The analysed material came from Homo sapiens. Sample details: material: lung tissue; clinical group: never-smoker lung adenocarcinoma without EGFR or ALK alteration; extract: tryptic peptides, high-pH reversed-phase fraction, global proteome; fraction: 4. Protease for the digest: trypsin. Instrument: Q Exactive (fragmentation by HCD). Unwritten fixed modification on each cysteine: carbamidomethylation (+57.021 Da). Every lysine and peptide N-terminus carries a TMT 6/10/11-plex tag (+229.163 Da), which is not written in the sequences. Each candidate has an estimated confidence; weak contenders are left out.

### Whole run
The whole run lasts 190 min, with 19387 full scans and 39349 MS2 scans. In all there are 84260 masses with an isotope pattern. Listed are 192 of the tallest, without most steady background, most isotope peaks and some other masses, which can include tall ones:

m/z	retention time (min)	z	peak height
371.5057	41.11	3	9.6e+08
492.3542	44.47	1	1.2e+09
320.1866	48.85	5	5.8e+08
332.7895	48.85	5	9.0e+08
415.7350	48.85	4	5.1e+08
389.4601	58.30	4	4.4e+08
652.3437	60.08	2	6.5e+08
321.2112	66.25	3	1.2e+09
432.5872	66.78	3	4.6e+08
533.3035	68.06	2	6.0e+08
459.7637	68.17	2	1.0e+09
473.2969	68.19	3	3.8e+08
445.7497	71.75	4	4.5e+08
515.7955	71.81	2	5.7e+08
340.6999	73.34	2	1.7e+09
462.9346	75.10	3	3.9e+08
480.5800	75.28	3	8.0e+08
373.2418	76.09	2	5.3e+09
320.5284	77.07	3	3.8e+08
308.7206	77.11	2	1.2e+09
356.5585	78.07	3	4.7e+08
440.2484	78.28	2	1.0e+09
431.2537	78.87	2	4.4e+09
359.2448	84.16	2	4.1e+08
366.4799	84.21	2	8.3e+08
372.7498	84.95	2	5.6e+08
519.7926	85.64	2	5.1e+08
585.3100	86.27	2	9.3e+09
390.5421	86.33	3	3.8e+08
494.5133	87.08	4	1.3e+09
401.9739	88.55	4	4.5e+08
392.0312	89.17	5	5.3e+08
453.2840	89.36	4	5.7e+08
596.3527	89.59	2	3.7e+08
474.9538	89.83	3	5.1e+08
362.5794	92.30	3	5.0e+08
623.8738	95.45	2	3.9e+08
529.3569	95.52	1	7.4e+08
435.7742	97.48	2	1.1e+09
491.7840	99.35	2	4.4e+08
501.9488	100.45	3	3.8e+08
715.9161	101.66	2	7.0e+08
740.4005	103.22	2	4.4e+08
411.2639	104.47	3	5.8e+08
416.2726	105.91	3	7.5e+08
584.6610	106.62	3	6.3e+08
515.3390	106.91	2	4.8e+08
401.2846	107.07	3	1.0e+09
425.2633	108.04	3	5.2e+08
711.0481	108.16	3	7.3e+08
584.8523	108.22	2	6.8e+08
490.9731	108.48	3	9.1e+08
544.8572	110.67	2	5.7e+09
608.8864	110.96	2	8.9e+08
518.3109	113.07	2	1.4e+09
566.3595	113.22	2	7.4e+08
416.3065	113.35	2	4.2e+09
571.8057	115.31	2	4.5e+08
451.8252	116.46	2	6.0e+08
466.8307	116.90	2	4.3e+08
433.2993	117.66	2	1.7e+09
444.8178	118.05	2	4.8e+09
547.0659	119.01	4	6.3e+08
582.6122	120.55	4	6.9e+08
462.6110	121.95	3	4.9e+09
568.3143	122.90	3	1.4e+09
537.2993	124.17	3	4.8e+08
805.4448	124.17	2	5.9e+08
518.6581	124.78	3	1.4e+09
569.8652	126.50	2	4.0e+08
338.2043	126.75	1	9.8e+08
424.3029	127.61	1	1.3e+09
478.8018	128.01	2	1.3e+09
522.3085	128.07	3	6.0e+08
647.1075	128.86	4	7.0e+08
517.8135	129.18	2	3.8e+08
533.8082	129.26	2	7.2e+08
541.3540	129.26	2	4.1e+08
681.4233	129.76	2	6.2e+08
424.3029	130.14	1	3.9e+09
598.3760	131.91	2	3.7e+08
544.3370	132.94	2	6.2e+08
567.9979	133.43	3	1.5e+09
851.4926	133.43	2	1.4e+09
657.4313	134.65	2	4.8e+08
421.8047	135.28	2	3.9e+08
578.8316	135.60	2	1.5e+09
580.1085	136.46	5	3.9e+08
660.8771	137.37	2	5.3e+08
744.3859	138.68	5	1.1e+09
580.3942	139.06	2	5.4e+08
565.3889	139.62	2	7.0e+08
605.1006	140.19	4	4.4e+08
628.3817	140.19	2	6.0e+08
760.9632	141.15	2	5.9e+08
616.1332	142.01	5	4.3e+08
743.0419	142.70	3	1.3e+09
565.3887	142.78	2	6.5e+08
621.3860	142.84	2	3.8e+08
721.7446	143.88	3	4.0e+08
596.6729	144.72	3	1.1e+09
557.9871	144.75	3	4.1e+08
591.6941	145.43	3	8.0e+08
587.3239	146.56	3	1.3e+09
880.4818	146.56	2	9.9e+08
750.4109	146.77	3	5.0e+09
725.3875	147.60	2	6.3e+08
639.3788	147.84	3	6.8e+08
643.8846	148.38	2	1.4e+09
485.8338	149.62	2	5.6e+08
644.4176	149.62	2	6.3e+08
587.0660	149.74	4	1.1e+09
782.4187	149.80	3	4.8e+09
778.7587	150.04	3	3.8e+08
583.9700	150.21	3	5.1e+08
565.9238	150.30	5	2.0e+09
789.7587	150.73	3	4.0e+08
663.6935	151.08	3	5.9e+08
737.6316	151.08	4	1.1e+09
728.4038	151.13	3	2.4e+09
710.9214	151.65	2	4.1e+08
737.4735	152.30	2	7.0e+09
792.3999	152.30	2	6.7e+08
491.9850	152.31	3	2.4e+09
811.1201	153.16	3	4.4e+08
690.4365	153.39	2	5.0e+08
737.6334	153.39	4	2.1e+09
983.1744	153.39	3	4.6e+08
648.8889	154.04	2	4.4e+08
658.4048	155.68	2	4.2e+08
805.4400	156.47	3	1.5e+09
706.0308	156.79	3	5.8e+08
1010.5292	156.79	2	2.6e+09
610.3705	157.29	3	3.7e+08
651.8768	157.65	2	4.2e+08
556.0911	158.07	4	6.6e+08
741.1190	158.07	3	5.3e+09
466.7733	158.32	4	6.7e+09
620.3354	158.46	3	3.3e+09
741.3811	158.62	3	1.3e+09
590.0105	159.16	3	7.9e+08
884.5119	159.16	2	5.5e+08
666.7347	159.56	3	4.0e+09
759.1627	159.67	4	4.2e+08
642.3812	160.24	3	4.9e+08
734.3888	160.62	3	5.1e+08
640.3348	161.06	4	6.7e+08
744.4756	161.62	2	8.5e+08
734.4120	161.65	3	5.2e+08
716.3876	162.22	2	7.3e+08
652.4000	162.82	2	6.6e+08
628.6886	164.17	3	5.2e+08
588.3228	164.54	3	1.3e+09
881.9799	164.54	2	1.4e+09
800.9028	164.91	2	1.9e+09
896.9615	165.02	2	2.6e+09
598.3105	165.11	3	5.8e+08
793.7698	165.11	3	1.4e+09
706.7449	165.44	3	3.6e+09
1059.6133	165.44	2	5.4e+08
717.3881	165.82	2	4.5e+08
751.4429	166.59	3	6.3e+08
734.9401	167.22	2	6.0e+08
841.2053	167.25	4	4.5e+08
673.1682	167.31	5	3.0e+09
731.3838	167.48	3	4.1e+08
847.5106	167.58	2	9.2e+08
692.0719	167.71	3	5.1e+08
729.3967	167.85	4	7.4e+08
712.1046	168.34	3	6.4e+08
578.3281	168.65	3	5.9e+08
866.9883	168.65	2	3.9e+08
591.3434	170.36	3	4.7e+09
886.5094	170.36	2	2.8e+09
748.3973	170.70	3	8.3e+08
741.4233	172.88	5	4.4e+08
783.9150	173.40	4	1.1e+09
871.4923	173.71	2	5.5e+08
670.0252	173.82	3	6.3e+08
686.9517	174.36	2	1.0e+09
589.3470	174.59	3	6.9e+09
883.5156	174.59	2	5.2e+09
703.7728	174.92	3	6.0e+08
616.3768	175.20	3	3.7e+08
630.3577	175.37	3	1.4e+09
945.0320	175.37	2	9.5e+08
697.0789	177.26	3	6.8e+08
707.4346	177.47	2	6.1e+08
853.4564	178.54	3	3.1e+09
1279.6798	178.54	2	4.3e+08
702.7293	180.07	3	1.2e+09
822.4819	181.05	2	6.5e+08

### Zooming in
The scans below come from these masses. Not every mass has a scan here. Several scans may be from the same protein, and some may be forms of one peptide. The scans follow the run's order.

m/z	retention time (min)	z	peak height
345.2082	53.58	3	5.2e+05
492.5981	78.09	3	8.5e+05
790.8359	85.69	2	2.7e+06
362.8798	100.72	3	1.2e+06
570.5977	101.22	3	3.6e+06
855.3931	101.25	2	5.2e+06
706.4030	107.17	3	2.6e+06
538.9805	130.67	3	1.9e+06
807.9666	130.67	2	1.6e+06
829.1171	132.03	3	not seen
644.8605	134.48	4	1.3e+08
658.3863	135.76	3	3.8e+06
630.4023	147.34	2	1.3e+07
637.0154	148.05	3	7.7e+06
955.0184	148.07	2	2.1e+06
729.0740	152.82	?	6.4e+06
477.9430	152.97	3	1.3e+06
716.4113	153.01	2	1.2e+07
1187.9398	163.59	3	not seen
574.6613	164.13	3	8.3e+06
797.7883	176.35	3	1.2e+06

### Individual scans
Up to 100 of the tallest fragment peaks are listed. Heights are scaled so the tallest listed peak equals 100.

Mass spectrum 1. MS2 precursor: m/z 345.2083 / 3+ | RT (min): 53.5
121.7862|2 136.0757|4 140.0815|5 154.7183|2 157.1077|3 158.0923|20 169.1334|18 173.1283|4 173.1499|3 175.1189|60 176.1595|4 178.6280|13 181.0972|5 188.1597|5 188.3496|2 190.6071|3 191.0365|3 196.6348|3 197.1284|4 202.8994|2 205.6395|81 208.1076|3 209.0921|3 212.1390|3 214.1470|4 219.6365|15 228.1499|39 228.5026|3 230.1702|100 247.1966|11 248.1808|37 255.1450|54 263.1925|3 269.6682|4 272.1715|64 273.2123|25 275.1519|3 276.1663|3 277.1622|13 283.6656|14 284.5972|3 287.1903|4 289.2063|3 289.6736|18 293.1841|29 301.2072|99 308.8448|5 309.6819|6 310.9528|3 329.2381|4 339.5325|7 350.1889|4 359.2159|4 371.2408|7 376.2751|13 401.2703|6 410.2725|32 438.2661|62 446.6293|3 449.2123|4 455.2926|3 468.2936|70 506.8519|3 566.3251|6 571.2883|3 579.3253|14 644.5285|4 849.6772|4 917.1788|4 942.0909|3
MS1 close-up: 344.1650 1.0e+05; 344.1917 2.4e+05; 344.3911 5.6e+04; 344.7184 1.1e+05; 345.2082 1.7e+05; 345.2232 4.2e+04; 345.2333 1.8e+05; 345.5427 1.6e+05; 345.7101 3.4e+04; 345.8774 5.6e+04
Fragment ions: 175.1189 y1; 272.1715 y2; 371.2408 y3; 468.2936 y4; 301.2072 b1; 438.2661 b2; 219.6365 b2^2; 566.3251 b3; 283.6656 b3^2; 157.1077 y1-H2O; 158.0923 y1-NH3; 255.1450 y2-NH3; 579.3253 y5-NH3; 275.1519 b3-NH3^2; 273.2123 a1; 410.2725 a2; 339.5325 p-NH3^3; 169.1334 int. PV-CO; 197.1284 int. PV; 230.1702 whole tag
Proposed sequence: AHQPVPR
ID confidence: 98%
Other contenders: -
From: Kinesin-like protein KIF13B (KIF13B, Q9NQT8)

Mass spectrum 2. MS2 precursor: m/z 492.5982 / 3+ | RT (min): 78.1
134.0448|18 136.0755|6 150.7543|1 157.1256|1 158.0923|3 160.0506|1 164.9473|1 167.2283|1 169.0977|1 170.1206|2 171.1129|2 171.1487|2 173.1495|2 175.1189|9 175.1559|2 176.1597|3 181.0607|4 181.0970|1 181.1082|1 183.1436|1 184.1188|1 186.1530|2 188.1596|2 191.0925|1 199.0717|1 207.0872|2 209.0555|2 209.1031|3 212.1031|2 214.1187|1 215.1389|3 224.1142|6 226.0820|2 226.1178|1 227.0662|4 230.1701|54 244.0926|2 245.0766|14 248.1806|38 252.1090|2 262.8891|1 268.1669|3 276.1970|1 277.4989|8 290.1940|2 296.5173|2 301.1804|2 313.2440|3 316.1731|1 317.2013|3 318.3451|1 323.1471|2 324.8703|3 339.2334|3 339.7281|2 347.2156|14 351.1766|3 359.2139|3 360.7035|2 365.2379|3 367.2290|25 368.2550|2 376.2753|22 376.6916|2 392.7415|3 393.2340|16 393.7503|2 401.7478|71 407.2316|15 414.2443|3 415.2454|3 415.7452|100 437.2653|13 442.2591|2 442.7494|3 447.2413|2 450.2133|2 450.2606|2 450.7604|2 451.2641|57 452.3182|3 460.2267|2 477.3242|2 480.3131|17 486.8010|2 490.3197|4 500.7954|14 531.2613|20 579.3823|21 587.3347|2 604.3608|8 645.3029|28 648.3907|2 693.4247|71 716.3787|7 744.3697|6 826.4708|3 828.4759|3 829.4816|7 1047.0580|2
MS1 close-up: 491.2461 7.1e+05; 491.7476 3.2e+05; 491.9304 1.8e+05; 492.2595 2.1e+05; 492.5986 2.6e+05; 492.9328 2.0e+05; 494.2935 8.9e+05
Fragment ions: 134.0448 y1; 367.2290 b1; 184.1188 b1^2; 480.3131 b2; 579.3823 b3; 290.1940 b3^2; 693.4247 b4; 347.2156 b4^2; 415.7452 b5^2; 451.2641 b6^2; 500.7954 b7^2; 245.0766 y2-H2O; 407.2316 b5-NH3^2; 442.2591 b6-H2O^2; 442.7494 b6-NH3^2; 339.2334 a1; 452.3182 a2; 171.1129 int. AV; 181.1082 int. HA-CO; 209.1031 int. HA; 214.1187 int. VN; 224.1142 int. NH-CO; 226.0820 int. NE-H2O; 244.0926 int. NE; 252.1090 int. NH; 323.1471 int. NHA; 351.1766 int. VNH; 230.1701 whole tag
Proposed sequence: HIVNHAVVNED
ID confidence: 99%
Other contenders: -
From: Kinesin-like protein KIF13B (KIF13B, Q9NQT8)

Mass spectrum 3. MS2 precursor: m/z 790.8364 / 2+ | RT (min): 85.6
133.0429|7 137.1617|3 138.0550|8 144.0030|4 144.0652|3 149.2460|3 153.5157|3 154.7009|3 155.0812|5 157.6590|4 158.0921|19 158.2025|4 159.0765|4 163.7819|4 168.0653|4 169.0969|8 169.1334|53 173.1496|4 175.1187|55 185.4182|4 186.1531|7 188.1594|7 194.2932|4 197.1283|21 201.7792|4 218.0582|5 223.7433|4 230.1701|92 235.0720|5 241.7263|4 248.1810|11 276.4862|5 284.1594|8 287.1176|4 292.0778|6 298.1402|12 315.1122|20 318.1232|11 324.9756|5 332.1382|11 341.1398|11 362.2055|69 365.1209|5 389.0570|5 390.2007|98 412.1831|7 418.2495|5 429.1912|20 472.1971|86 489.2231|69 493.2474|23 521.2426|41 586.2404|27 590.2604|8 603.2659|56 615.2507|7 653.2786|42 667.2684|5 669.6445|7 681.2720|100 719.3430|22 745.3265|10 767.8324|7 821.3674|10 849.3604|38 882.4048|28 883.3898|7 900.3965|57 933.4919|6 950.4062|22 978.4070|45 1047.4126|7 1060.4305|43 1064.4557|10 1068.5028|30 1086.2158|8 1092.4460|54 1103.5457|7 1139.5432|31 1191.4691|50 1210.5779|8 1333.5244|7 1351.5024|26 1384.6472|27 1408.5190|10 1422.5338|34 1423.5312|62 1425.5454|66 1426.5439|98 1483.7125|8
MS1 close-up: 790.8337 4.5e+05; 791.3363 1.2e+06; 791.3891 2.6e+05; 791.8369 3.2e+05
Fragment ions: 175.1187 y1; 489.2231 y4; 603.2659 y5; 900.3965 y8; 1060.4305 y9; 1191.4691 y10; 390.2007 b1; 521.2426 b2; 681.2720 b3; 849.3604 b5; 978.4070 b6; 1092.4460 b7; 158.0921 y1-NH3; 318.1232 y2-NH3; 472.1971 y4-NH3; 586.2404 y5-NH3; 362.2055 a1; 493.2474 a2; 653.2786 a3; 821.3674 a5; 950.4062 a6; 1064.4557 a7; 155.0812 int. PG; 169.0969 int. PA; 218.0582 int. GC; 292.0778 int. MC; 298.1402 int. PAE; 315.1122 int. PGC; 412.1831 int. PAEN; 133.0429 C(cam) immonium; 230.1701 whole tag
Proposed sequence: CMCPAENPGCR
ID confidence: 99%
Other contenders: -
From: Fibulin-5 (FBLN5, Q9UBX5)

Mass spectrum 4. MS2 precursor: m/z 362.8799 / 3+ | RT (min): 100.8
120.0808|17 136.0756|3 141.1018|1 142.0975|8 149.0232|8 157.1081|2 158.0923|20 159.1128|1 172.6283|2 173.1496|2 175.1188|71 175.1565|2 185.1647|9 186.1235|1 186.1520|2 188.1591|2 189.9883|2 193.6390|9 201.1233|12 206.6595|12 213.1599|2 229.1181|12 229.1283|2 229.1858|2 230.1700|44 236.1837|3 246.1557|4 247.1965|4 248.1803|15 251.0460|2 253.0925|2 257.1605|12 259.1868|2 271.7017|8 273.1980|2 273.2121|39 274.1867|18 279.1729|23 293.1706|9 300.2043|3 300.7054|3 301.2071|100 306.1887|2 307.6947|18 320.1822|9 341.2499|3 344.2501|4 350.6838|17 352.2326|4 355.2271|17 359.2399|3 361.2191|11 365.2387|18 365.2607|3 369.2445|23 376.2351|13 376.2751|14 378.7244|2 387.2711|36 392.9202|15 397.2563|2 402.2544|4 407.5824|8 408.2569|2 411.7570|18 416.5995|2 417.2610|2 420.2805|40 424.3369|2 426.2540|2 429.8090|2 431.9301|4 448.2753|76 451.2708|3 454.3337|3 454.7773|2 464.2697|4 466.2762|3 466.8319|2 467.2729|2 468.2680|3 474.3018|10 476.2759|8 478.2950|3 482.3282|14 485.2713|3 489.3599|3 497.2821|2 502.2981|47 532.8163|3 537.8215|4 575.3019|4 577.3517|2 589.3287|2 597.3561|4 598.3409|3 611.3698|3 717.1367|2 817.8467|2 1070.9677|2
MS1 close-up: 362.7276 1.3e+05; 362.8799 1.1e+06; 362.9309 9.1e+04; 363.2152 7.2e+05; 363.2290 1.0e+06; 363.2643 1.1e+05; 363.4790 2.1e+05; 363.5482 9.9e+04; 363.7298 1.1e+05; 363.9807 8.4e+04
Fragment ions: 175.1188 y1; 274.1867 y2; 387.2711 y3; 502.2981 y4; 320.1822 y5^2; 301.2071 b1; 448.2753 b2; 293.1706 b3^2; 350.6838 b4^2; 157.1081 y1-H2O; 158.0923 y1-NH3; 257.1605 y2-NH3; 485.2713 y4-NH3; 273.2121 a1; 420.2805 a2; 185.1647 int. LV-CO; 201.1233 int. DL-CO; 213.1599 int. LV; 229.1181 int. DL; 253.0925 int. HD; 120.0808 F immonium; 230.1700 whole tag
Proposed sequence: AFHDLVR
ID confidence: 99%
Other contenders: -
From: Ras-related protein M-Ras (MRAS, O14807)

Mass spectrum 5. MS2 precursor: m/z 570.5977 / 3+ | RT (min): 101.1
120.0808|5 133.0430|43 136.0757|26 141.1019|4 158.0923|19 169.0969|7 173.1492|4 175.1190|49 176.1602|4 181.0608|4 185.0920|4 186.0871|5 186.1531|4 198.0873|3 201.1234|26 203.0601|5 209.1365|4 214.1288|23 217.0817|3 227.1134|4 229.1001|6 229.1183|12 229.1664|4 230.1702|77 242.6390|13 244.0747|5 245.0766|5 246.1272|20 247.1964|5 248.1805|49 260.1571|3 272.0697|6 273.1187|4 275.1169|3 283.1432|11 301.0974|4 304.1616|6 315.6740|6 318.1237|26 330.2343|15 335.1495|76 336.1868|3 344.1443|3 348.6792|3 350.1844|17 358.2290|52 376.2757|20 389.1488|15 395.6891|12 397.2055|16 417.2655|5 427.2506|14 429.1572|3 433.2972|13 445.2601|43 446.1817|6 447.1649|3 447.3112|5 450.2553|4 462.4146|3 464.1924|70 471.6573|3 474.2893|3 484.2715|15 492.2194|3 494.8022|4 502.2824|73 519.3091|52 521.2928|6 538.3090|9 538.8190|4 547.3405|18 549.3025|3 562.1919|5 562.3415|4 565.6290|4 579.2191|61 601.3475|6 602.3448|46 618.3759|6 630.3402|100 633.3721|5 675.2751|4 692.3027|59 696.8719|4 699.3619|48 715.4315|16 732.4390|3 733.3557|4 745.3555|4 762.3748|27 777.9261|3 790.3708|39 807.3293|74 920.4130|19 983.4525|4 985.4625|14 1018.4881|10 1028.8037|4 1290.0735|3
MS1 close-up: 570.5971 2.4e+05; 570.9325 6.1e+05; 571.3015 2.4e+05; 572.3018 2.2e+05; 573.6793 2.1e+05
Fragment ions: 175.1190 y1; 335.1495 y2; 464.1924 y3; 579.2191 y4; 692.3027 y5; 807.3293 y6; 920.4130 y7; 358.2290 b1; 445.2601 b2; 502.2824 b3; 630.3402 b4; 790.3708 b5; 1018.4881 b7; 158.0923 y1-NH3; 318.1237 y2-NH3; 446.1817 y3-H2O; 447.1649 y3-NH3; 562.1919 y4-NH3; 675.2751 y5-NH3; 427.2506 b2-H2O; 484.2715 b3-H2O; 330.2343 a1; 417.2655 a2; 474.2893 a3; 602.3448 a4; 762.3748 a5; 186.0871 int. GQ; 201.1234 int. LD-CO; 217.0817 int. DE-CO; 229.1183 int. LD; 245.0766 int. DE; 273.1187 int. SGQ; 344.1443 int. DID; 389.1488 int. CLD; 133.0430 C(cam) immonium; 230.1702 whole tag
Proposed sequence: QSGQCLDIDECR
ID confidence: 99%
Other contenders: -
From: Fibulin-5 (FBLN5, Q9UBX5)

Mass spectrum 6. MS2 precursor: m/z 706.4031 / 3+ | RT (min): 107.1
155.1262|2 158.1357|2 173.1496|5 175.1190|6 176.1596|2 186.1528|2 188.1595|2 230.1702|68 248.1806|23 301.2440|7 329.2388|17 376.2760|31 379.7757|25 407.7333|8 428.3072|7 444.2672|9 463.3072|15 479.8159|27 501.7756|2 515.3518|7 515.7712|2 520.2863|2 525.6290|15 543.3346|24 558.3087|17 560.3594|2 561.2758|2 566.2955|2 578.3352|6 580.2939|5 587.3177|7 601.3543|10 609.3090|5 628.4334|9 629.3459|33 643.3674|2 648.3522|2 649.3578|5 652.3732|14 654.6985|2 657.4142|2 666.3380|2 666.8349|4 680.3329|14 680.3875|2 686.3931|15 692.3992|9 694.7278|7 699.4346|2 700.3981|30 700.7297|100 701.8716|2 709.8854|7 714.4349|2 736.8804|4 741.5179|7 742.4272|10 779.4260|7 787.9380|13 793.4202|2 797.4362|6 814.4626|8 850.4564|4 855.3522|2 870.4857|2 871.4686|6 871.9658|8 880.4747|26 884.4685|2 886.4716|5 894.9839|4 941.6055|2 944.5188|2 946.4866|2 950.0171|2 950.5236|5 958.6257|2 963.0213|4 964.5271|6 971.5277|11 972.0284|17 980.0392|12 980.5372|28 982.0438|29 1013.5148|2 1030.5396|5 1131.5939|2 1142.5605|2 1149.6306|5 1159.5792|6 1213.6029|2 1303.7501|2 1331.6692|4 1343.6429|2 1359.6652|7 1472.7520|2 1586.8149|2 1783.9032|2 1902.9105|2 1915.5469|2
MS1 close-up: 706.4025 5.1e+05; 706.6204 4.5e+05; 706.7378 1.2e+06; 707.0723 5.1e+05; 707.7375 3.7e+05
Fragment ions: 376.2760 y1; 379.7757 y4^2; 958.6257 y6; 479.8159 y6^2; 1303.7501 y9; 652.3732 y9^2; 709.8854 y10^2; 787.9380 y11^2; 525.6290 y11^3; 894.9839 y13^2; 329.2388 b1; 428.3072 b2; 543.3346 b3; 699.4346 b4; 814.4626 b5; 407.7333 b5^2; 1030.5396 b7; 515.7712 b7^2; 1159.5792 b8; 580.2939 b8^2; 1359.6652 b10; 680.3329 b10^2; 1472.7520 b11; 736.8804 b11^2; 793.4202 b12^2; 871.4686 b13^2; 515.3518 y2-NH3; 628.4334 y3-NH3; 741.5179 y4-NH3; 941.6055 y6-NH3; 643.3674 y9-H2O^2; 779.4260 y11-NH3^2; 886.4716 y13-NH3^2; 797.4362 b5-NH3; 884.4685 b6-NH3; 1013.5148 b7-NH3; 1142.5605 b8-NH3; 301.2440 a1; 1331.6692 a10; 700.3981 p-H2O^3; 700.7297 p-NH3^3; 230.1702 whole tag; 871.9658 b13^2 M+1
Proposed sequence: VVDRDSEEAEIIRK
ID confidence: 99%
Other contenders: -
From: Poly [ADP-ribose] polymerase 1 (PARP1, P09874)

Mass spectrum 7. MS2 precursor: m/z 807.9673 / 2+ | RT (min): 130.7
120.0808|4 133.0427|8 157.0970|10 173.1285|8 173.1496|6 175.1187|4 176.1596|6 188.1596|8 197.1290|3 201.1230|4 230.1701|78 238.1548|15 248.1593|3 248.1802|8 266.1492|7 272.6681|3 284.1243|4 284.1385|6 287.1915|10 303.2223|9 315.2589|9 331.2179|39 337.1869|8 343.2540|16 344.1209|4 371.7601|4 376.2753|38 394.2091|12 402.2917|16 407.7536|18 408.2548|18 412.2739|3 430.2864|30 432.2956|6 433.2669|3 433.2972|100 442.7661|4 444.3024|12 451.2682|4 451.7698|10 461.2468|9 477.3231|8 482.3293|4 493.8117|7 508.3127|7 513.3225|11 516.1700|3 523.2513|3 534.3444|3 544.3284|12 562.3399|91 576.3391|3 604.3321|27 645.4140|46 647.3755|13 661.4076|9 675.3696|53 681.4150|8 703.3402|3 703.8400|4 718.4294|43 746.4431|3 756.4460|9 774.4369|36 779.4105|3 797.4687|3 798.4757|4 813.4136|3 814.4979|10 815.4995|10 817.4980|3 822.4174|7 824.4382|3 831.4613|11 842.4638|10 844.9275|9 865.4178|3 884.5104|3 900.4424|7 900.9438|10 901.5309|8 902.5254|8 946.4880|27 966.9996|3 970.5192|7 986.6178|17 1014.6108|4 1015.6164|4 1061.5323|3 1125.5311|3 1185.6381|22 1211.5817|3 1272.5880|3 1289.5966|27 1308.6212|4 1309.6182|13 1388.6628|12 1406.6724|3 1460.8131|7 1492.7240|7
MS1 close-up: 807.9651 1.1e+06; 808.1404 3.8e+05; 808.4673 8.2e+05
Fragment ions: 376.2753 y1; 477.3231 y2; 645.4140 y4; 1185.6381 y8; 331.2179 b1; 430.2864 b2; 842.4638 b5; 970.5192 b6; 756.4460 y5-NH3; 884.5104 y6-H2O; 412.2739 b2-H2O; 303.2223 a1; 402.2917 a2; 230.1701 whole tag
Proposed sequence: TVPWEQPATK
ID confidence: 99%
Other contenders: -
From: Protein tweety homolog 3 (TTYH3, Q9C0H2)
Looks chimeric with: RLLSDSLPPSTGTFQEAQSR (3+, m/z 807.09): 175.1187 y1; 461.2468 y4; 814.4979 b5; 865.4178 y7; 901.5309 b6; 1014.6108 b7; 1308.6212 y12

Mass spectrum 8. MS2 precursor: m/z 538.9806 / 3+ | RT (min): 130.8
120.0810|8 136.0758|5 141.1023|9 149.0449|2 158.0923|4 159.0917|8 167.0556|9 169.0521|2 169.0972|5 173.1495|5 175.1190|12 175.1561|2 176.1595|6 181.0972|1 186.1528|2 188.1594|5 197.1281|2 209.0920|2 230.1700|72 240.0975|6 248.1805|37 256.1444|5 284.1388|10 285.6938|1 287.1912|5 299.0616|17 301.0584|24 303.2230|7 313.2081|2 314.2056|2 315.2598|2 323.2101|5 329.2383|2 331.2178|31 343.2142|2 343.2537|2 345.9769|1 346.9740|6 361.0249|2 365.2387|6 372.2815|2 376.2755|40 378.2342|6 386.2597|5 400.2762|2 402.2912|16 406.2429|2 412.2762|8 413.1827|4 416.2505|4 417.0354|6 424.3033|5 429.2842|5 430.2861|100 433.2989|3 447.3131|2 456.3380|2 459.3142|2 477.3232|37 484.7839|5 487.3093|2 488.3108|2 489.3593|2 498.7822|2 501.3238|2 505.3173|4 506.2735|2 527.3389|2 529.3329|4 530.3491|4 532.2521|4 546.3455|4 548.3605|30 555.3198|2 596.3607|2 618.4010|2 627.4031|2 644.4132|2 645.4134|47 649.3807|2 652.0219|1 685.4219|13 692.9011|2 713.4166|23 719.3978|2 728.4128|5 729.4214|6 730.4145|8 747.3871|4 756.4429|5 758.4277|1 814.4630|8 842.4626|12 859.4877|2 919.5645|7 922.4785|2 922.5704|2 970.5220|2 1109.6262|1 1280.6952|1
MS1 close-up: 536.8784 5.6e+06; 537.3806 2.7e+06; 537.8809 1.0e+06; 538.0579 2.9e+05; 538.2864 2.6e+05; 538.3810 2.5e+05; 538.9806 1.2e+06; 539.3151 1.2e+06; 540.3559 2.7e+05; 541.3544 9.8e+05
The same neutral mass as scan 7, in a different charge state and at about the same time. Shared peaks include that scan's b1, b2, b5, b6, y1, y2 and y4.
Fragment ions: 376.2755 y1; 477.3232 y2; 548.3605 y3; 645.4134 y4; 323.2101 y4^2; 331.2178 b1; 430.2861 b2; 527.3389 b3; 713.4166 b4; 842.4626 b5; 970.5220 b6; 459.3142 y2-H2O; 530.3491 y3-H2O; 627.4031 y4-H2O; 314.2056 y4-H2O^2; 756.4429 y5-NH3; 378.2342 y5-H2O^2; 412.2762 b2-H2O; 303.2230 a1; 402.2912 a2; 685.4219 a4; 814.4630 a5; 141.1023 int. PA-CO; 169.0972 int. PA; 197.1281 int. VP; 256.1444 int. PW-CO; 284.1388 int. PW; 413.1827 int. PWE; 159.0917 W immonium; 230.1700 whole tag
Proposed sequence: TVPWEQPATK
ID confidence: 99%
Other contenders: -
From: Protein tweety homolog 3 (TTYH3, Q9C0H2)

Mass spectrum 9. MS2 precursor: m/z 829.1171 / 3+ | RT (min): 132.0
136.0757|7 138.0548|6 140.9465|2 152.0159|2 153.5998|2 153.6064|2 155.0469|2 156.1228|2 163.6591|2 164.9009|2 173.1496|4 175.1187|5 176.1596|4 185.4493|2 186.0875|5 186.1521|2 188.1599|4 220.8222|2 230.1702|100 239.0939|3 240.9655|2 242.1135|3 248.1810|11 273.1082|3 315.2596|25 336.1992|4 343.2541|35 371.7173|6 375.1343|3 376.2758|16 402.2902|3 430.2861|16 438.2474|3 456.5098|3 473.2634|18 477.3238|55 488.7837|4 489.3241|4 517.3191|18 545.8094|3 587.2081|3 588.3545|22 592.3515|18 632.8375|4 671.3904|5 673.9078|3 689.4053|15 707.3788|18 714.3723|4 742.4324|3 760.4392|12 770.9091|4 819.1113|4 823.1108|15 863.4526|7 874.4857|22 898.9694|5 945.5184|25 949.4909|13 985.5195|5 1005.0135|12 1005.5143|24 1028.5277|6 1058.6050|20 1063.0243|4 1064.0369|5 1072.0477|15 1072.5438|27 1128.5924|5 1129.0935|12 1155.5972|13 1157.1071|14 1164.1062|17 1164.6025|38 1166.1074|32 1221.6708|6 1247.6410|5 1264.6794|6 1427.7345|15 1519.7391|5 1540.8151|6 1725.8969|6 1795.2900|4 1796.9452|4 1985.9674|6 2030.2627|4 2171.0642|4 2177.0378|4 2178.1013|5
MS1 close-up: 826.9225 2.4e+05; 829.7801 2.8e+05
Fragment ions: 376.2758 y1; 477.3238 y2; 592.3515 y3; 707.3788 y4; 488.7837 y6^2; 545.8094 y7^2; 1264.6794 y9; 632.8375 y9^2; 1427.7345 y10; 714.3723 y10^2; 1540.8151 y11; 770.9091 y11^2; 1725.8969 y13; 863.4526 y13^2; 1796.9452 y14; 898.9694 y14^2; 949.4909 y15^2; 1028.5277 y17^2; 1072.0477 y18^2; 343.2541 b1; 430.2861 b2; 517.3191 b3; 588.3545 b4; 689.4053 b5; 760.4392 b6; 874.4857 b7; 945.5184 b8; 1058.6050 b9; 1221.6708 b10; 1005.0135 b17^2; 1247.6410 y9-NH3; 671.3904 b5-H2O; 742.4324 b6-H2O; 315.2596 a1; 402.2902 a2; 489.3241 a3; 823.1108 p-H2O^3; 186.0875 int. AN; 136.0757 Y immonium; 230.1702 whole tag; 1005.5143 b17^2 M+1; 1072.5438 y18^2 M+1
Proposed sequence: LSSATANALYSSNLRDDTK
ID confidence: 99%
Other contenders: -
From: Protein FAM83H (FAM83H, Q6ZRV2)

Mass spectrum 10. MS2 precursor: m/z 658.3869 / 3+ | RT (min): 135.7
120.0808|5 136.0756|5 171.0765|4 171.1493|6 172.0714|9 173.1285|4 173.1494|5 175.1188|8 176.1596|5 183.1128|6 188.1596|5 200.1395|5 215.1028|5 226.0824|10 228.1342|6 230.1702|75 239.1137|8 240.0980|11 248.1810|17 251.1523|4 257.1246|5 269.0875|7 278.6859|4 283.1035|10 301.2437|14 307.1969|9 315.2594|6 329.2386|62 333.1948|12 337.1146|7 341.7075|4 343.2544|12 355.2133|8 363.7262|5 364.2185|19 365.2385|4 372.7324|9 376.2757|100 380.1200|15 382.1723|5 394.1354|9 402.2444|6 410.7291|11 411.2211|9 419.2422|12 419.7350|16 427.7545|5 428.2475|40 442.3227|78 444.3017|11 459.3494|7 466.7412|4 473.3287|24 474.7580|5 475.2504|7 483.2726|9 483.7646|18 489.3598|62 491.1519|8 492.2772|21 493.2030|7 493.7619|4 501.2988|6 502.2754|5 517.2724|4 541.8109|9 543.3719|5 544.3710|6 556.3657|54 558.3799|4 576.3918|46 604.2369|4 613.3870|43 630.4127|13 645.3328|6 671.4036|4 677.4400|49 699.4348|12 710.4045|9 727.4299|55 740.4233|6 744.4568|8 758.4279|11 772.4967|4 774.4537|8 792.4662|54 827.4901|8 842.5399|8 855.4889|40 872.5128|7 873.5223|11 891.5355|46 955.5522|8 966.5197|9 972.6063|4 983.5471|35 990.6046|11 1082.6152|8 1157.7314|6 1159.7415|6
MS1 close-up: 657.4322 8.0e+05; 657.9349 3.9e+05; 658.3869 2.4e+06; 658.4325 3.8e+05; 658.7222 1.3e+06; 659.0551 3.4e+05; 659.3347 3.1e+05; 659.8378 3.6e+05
Fragment ions: 376.2757 y1; 489.3598 y2; 576.3918 y3; 677.4400 y4; 792.4662 y5; 891.5355 y6; 990.6046 y7; 329.2386 b1; 442.3227 b2; 556.3657 b3; 613.3870 b4; 727.4299 b5; 855.4889 b6; 983.5471 b7; 1082.6152 b8; 558.3799 y3-H2O; 774.4537 y5-H2O; 873.5223 y6-H2O; 710.4045 b5-NH3; 966.5197 b7-NH3; 301.2437 a1; 699.4348 a5; 827.4901 a6; 955.5522 a7; 172.0714 int. NG; 200.1395 int. LN-CO; 215.1028 int. VD; 228.1342 int. LN; 257.1246 int. QQ; 230.1702 whole tag
Proposed sequence: VLNGNQQVVDTSLK
ID confidence: 99%
Other contenders: -
From: FMR1-interacting protein NUFIP2 (NUFIP2, Q7Z417)

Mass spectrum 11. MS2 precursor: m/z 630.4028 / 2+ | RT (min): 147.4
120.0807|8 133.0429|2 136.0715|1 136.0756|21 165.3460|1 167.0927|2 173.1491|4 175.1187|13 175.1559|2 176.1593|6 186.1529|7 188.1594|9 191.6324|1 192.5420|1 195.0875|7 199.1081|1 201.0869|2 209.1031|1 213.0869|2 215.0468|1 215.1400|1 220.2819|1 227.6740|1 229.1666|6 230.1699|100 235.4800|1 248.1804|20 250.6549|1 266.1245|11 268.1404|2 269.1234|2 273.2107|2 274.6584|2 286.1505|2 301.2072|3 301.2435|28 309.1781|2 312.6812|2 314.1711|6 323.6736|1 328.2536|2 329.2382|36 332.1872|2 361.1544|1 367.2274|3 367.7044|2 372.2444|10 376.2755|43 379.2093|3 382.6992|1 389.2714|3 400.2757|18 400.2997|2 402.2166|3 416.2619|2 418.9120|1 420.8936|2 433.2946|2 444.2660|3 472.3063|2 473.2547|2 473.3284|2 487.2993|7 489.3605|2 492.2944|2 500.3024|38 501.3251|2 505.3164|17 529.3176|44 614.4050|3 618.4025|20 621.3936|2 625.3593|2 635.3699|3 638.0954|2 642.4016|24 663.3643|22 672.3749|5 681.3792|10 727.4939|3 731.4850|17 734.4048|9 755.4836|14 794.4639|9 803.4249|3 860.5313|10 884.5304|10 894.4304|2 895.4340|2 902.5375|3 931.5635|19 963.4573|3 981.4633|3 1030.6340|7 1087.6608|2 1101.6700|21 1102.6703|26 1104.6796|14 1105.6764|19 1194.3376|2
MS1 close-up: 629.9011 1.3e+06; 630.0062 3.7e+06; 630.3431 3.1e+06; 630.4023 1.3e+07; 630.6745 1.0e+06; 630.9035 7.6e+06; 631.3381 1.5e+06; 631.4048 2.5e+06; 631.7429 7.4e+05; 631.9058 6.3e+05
Fragment ions: 376.2755 y1; 505.3164 y2; 618.4025 y3; 731.4850 y4; 860.5313 y5; 931.5635 y6; 329.2382 b1; 400.2757 b2; 529.3176 b3; 642.4016 b4; 755.4836 b5; 884.5304 b6; 301.2435 a1; 501.3251 a3; 614.4050 a4; 727.4939 a5; 621.3936 p-H2O^2; 314.1711 int. AEL; 230.1699 whole tag
Proposed sequence: VAELLEK
ID confidence: 99%
Other contenders: -
From: Protein FAM83H (FAM83H, Q6ZRV2)
Looks chimeric with: AAQYACSLLGHALQR (3+, m/z 630.01): 175.1187 y1; 372.2444 b2; 416.2619 y3; 487.2993 y4; 500.3024 b3; 663.3643 b4; 681.3792 y6; 734.4048 b5; 794.4639 y7; 894.4304 b6; 981.4633 b7

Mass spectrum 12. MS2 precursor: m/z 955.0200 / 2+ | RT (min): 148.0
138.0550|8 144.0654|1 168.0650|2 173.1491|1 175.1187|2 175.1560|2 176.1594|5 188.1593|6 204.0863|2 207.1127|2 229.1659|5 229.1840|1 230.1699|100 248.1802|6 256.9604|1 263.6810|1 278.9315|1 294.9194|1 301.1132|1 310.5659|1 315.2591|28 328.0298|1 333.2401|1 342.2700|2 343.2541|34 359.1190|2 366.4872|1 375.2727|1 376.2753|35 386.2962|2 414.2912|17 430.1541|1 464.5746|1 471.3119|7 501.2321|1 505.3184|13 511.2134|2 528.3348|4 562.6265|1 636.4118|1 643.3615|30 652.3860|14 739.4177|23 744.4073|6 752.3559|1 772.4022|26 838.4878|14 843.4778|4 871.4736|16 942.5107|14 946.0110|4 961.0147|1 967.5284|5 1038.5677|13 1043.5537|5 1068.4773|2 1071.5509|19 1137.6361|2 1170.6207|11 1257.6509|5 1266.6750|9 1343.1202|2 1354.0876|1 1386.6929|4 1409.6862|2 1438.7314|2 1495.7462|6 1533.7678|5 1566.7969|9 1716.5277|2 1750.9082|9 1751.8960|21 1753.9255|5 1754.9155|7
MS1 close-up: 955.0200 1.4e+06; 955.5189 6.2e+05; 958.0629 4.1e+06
Fragment ions: 376.2753 y1; 505.3184 y2; 652.3860 y3; 739.4177 y4; 838.4878 y5; 967.5284 y6; 1038.5677 y7; 1137.6361 y8; 1266.6750 y9; 1438.7314 y11; 1495.7462 y12; 1566.7969 y13; 343.2541 b1; 414.2912 b2; 471.3119 b3; 528.3348 b4; 643.3615 b5; 772.4022 b6; 871.4736 b7; 942.5107 b8; 1071.5509 b9; 1170.6207 b10; 1257.6509 b11; 1533.7678 b13; 315.2591 a1; 386.2962 a2; 744.4073 a6; 843.4778 a7; 1043.5537 a9; 946.0110 p-H2O^2; 301.1132 int. AGGD; 359.1190 int. GGDE; 230.1699 whole tag
Proposed sequence: IAGGDEVAEVSFEK
ID confidence: 99%
Other contenders: -
From: Kinesin-like protein KIF13B (KIF13B, Q9NQT8)

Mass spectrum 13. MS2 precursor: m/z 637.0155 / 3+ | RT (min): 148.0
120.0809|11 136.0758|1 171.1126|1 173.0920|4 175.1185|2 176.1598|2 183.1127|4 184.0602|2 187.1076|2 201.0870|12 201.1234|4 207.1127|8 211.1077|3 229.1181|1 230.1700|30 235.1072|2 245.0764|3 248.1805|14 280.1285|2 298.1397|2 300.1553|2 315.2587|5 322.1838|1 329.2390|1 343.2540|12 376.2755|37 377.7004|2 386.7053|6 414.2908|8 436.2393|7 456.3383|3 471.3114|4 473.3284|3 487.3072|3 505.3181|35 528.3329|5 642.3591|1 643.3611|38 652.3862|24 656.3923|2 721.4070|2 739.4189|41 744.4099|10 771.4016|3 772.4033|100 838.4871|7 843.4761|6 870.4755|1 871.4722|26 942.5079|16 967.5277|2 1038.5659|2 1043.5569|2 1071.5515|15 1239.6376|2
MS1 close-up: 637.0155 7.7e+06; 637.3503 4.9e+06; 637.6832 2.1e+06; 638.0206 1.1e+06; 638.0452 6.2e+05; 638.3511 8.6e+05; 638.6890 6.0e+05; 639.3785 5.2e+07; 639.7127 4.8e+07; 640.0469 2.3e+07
The same neutral mass as scan 12, in a different charge state and at about the same time. Recurring here: scan 12's b9, y1, y2, y3, y4, y5, y6 and y7.
Fragment ions: 376.2755 y1; 505.3181 y2; 652.3862 y3; 739.4189 y4; 838.4871 y5; 967.5277 y6; 1038.5659 y7; 343.2540 b1; 414.2908 b2; 471.3114 b3; 528.3329 b4; 643.3611 b5; 772.4033 b6; 871.4722 b7; 942.5079 b8; 1071.5515 b9; 487.3072 y2-H2O; 721.4070 y4-H2O; 1239.6376 b11-H2O; 315.2587 a1; 744.4099 a6; 843.4761 a7; 1043.5569 a9; 171.1126 int. VA; 173.0920 int. AE-CO; 187.1076 int. VS; 201.0870 int. AE; 201.1234 int. EV-CO; 207.1127 int. SF-CO; 211.1077 int. EV-H2O; 229.1181 int. EV; 235.1072 int. SF; 245.0764 int. DE; 300.1553 int. EVA; 120.0809 F immonium; 230.1700 whole tag
Proposed sequence: IAGGDEVAEVSFEK
ID confidence: 99%
Other contenders: -
From: Kinesin-like protein KIF13B (KIF13B, Q9NQT8)

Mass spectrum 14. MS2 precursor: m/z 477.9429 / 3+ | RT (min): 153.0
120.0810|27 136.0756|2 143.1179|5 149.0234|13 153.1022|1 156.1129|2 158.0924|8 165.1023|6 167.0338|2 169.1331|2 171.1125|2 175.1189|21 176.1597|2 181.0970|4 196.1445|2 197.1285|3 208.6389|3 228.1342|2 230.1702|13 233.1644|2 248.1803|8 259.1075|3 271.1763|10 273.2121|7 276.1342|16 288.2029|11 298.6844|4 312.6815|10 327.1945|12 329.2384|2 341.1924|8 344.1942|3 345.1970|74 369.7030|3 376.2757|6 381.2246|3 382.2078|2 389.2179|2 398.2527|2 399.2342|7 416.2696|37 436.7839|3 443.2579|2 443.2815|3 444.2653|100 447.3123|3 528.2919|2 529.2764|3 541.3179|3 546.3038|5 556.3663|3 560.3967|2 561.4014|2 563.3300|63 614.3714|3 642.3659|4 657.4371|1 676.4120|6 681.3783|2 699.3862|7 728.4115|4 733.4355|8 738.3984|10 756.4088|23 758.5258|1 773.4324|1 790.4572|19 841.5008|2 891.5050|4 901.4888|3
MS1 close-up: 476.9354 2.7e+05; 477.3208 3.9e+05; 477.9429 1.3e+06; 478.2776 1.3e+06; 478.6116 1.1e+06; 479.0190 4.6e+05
Fragment ions: 175.1189 y1; 288.2029 y2; 563.3300 y4; 676.4120 y5; 733.4355 y6; 790.4572 y7; 891.5050 y8; 345.1970 b1; 444.2653 b2; 541.3179 b3; 642.3659 b4; 699.3862 b5; 756.4088 b6; 158.0924 y1-NH3; 271.1763 y2-NH3; 398.2527 y3-H2O; 399.2342 y3-NH3; 546.3038 y4-NH3; 773.4324 y7-NH3; 681.3783 b5-H2O; 738.3984 b6-H2O; 614.3714 a4; 728.4115 a6; 143.1179 int. GI-CO; 169.1331 int. VP-CO; 171.1125 int. GI; 197.1285 int. VP; 228.1342 int. GGI; 276.1342 int. FQ; 389.2179 int. IFQ; 120.0810 F immonium; 230.1702 whole tag
Proposed sequence: DVPTGGIFQLR
ID confidence: 99%
Other contenders: -
From: Kinesin-like protein KIF13B (KIF13B, Q9NQT8)

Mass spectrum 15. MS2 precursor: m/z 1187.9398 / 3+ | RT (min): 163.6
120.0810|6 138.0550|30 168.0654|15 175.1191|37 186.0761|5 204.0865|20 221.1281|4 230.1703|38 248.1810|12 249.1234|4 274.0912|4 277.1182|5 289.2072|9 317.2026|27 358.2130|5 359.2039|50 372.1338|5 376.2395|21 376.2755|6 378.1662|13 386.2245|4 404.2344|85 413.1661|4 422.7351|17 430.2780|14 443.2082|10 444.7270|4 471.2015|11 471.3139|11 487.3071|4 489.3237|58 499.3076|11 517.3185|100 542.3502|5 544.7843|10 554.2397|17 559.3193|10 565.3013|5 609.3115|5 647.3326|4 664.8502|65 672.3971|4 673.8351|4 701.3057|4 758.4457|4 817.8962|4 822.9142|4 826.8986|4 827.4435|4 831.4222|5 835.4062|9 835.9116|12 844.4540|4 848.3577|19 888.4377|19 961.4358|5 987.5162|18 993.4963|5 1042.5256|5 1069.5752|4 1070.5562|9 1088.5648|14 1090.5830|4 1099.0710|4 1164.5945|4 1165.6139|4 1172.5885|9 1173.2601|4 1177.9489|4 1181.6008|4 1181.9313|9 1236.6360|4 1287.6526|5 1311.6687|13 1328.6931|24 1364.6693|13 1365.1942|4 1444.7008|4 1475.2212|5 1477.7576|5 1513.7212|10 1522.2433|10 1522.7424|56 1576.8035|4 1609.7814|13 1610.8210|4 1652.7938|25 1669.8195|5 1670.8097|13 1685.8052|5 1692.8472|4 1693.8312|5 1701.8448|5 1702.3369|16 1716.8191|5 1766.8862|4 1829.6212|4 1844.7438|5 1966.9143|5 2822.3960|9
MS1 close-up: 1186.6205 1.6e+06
Fragment ions: 175.1191 y1; 430.2780 y4; 559.3193 y5; 358.2130 y6^2; 422.7351 y7^2; 565.3013 y10^2; 1328.6931 y12; 664.8502 y12^2; 1669.8195 y15; 835.4062 y15^2; 1365.1942 y25^2; 1522.2433 y28^2; 317.2026 b1; 404.2344 b2; 517.3185 b3; 831.4222 b6; 888.4377 b7; 987.5162 b8; 1088.5648 b9; 1364.6693 b11; 1477.7576 b12; 827.4435 y7-NH3; 1311.6687 y12-NH3; 1652.7938 y15-NH3; 826.8986 y15-NH3^2; 1513.7212 y28-NH3^2; 386.2245 b2-H2O; 499.3076 b3-H2O; 1070.5562 b9-H2O; 289.2072 a1; 376.2395 a2; 489.3237 a3; 1181.6008 p-NH3^3; 221.1281 int. TF-CO; 249.1234 int. TF; 277.1182 int. FE; 372.1338 int. PGCG; 378.1662 int. TFE; 413.1661 int. PEDA; 471.2015 int. PGCGV; 120.0810 F immonium; 230.1703 whole tag; 835.9116 y15^2 M+1; 1181.9313 p-NH3^3 M+1; 1522.7424 y28^2 M+1; 1670.8097 y15 M+1
Proposed sequence: SSIPGCGVTFEIVSNIPEDAQGVEEREALAR picked at isotope +2
ID confidence: 90%
Other contenders: SSIPGCGVTFEIVSN(deam)IPEDAQGVEEREALAR picked at isotope +1 [10%]
From: Kinesin-like protein KIF13B (KIF13B, Q9NQT8)

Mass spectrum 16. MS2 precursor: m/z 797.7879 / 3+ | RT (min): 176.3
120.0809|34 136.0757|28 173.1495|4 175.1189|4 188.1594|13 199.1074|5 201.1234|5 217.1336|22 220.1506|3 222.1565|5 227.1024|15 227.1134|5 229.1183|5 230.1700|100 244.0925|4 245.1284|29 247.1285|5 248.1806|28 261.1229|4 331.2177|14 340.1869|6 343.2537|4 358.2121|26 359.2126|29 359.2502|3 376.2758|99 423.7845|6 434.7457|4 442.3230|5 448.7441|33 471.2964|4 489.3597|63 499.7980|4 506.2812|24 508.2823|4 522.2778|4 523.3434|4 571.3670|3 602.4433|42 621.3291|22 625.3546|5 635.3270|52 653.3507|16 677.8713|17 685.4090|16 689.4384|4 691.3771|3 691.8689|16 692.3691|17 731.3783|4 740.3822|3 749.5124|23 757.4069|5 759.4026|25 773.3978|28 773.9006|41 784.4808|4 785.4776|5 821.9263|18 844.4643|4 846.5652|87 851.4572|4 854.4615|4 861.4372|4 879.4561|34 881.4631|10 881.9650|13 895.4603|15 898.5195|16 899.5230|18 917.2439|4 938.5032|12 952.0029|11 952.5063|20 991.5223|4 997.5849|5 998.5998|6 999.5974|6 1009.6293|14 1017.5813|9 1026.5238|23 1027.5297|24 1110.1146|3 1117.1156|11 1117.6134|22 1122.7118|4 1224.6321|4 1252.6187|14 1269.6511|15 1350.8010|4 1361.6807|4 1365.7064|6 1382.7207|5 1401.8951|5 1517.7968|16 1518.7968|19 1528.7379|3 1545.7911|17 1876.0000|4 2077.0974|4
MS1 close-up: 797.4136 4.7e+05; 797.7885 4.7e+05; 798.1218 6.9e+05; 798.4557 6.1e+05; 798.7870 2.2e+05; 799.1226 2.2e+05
Fragment ions: 376.2758 y1; 489.3597 y2; 602.4433 y3; 749.5124 y4; 846.5652 y5; 423.7845 y5^2; 1009.6293 y6; 1122.7118 y7; 359.2126 b1; 506.2812 b2; 653.3507 b3; 740.3822 b4; 448.7441 b5^2; 522.2778 b6^2; 1269.6511 b8; 635.3270 b8^2; 1382.7207 b9; 691.8689 b9^2; 1545.7911 b10; 773.3978 b10^2; 821.9263 b11^2; 895.4603 b12^2; 952.0029 b13^2; 359.2502 y1-NH3; 879.4561 b5-NH3; 1026.5238 b6-NH3; 1252.6187 b8-NH3; 1365.7064 b9-NH3; 331.2177 a1; 625.3546 a3; 1517.7968 a10; 199.1074 int. PE-CO; 217.1336 int. FP-CO; 227.1024 int. PE; 245.1284 int. FP; 261.1229 int. YP; 340.1869 int. PEL; 358.2121 int. PFL; 471.2964 int. PFLL; 120.0809 F immonium; 136.0757 Y immonium; 230.1700 whole tag; 692.3691 b9^2 M+1; 773.9006 b10^2 M+1; 952.5063 b13^2 M+1; 1027.5297 b6-NH3 M+1; 1518.7968 a10 M+1
Proposed sequence: EFFSRFPELYPFLLK
ID confidence: 99%
Other contenders: -
From: tRNA (32-2'-O)-methyltransferase regulator THADA (THADA, Q6YHU6)

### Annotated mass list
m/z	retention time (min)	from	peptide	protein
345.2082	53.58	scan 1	AHQPVPR	KIF13B
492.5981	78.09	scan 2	HIVNHAVVNED	KIF13B
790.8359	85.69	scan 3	CMCPAENPGCR	FBLN5
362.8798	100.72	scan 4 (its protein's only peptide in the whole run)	AFHDLVR	MRAS (rests on one peptide)
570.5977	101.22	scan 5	QSGQCLDIDECR	FBLN5
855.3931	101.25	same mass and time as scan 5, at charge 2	QSGQCLDIDECR	FBLN5
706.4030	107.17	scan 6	VVDRDSEEAEIIRK	PARP1
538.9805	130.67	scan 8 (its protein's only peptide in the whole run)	TVPWEQPATK	TTYH3 (rests on one peptide)
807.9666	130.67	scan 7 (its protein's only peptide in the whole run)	TVPWEQPATK	TTYH3 (rests on one peptide)
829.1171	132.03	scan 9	LSSATANALYSSNLRDDTK	FAM83H
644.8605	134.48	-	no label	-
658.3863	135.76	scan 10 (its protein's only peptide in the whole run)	VLNGNQQVVDTSLK	NUFIP2 (rests on one peptide)
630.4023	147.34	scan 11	VAELLEK	FAM83H
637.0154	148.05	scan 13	IAGGDEVAEVSFEK	KIF13B
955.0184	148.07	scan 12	IAGGDEVAEVSFEK	KIF13B
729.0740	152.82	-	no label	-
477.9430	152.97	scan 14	DVPTGGIFQLR	KIF13B
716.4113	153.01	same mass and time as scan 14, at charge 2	DVPTGGIFQLR	KIF13B
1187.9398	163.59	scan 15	SSIPGCGVTFEIVSNIPEDAQGVEEREALAR picked at isotope +2	KIF13B
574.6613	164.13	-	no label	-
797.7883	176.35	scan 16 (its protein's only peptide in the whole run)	EFFSRFPELYPFLLK	THADA (rests on one peptide)

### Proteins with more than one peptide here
- Scans 1, 2, 12, 13, 14 and 15: 5 peptides of Kinesin-like protein KIF13B (KIF13B, Q9NQT8). These scans cover residues 352-362, 848-861, 1014-1024, 1293-1323 and 1484-1490 of its 1826 residues.
- Scans 3 and 5: 2 peptides of Fibulin-5 (FBLN5, Q9UBX5). These scans cover residues 36-47 and 332-342 of its 448 residues.
- Scans 9 and 11: 2 peptides of Protein FAM83H (FAM83H, Q6ZRV2). These scans cover residues 734-740 and 1023-1041 of its 1179 residues.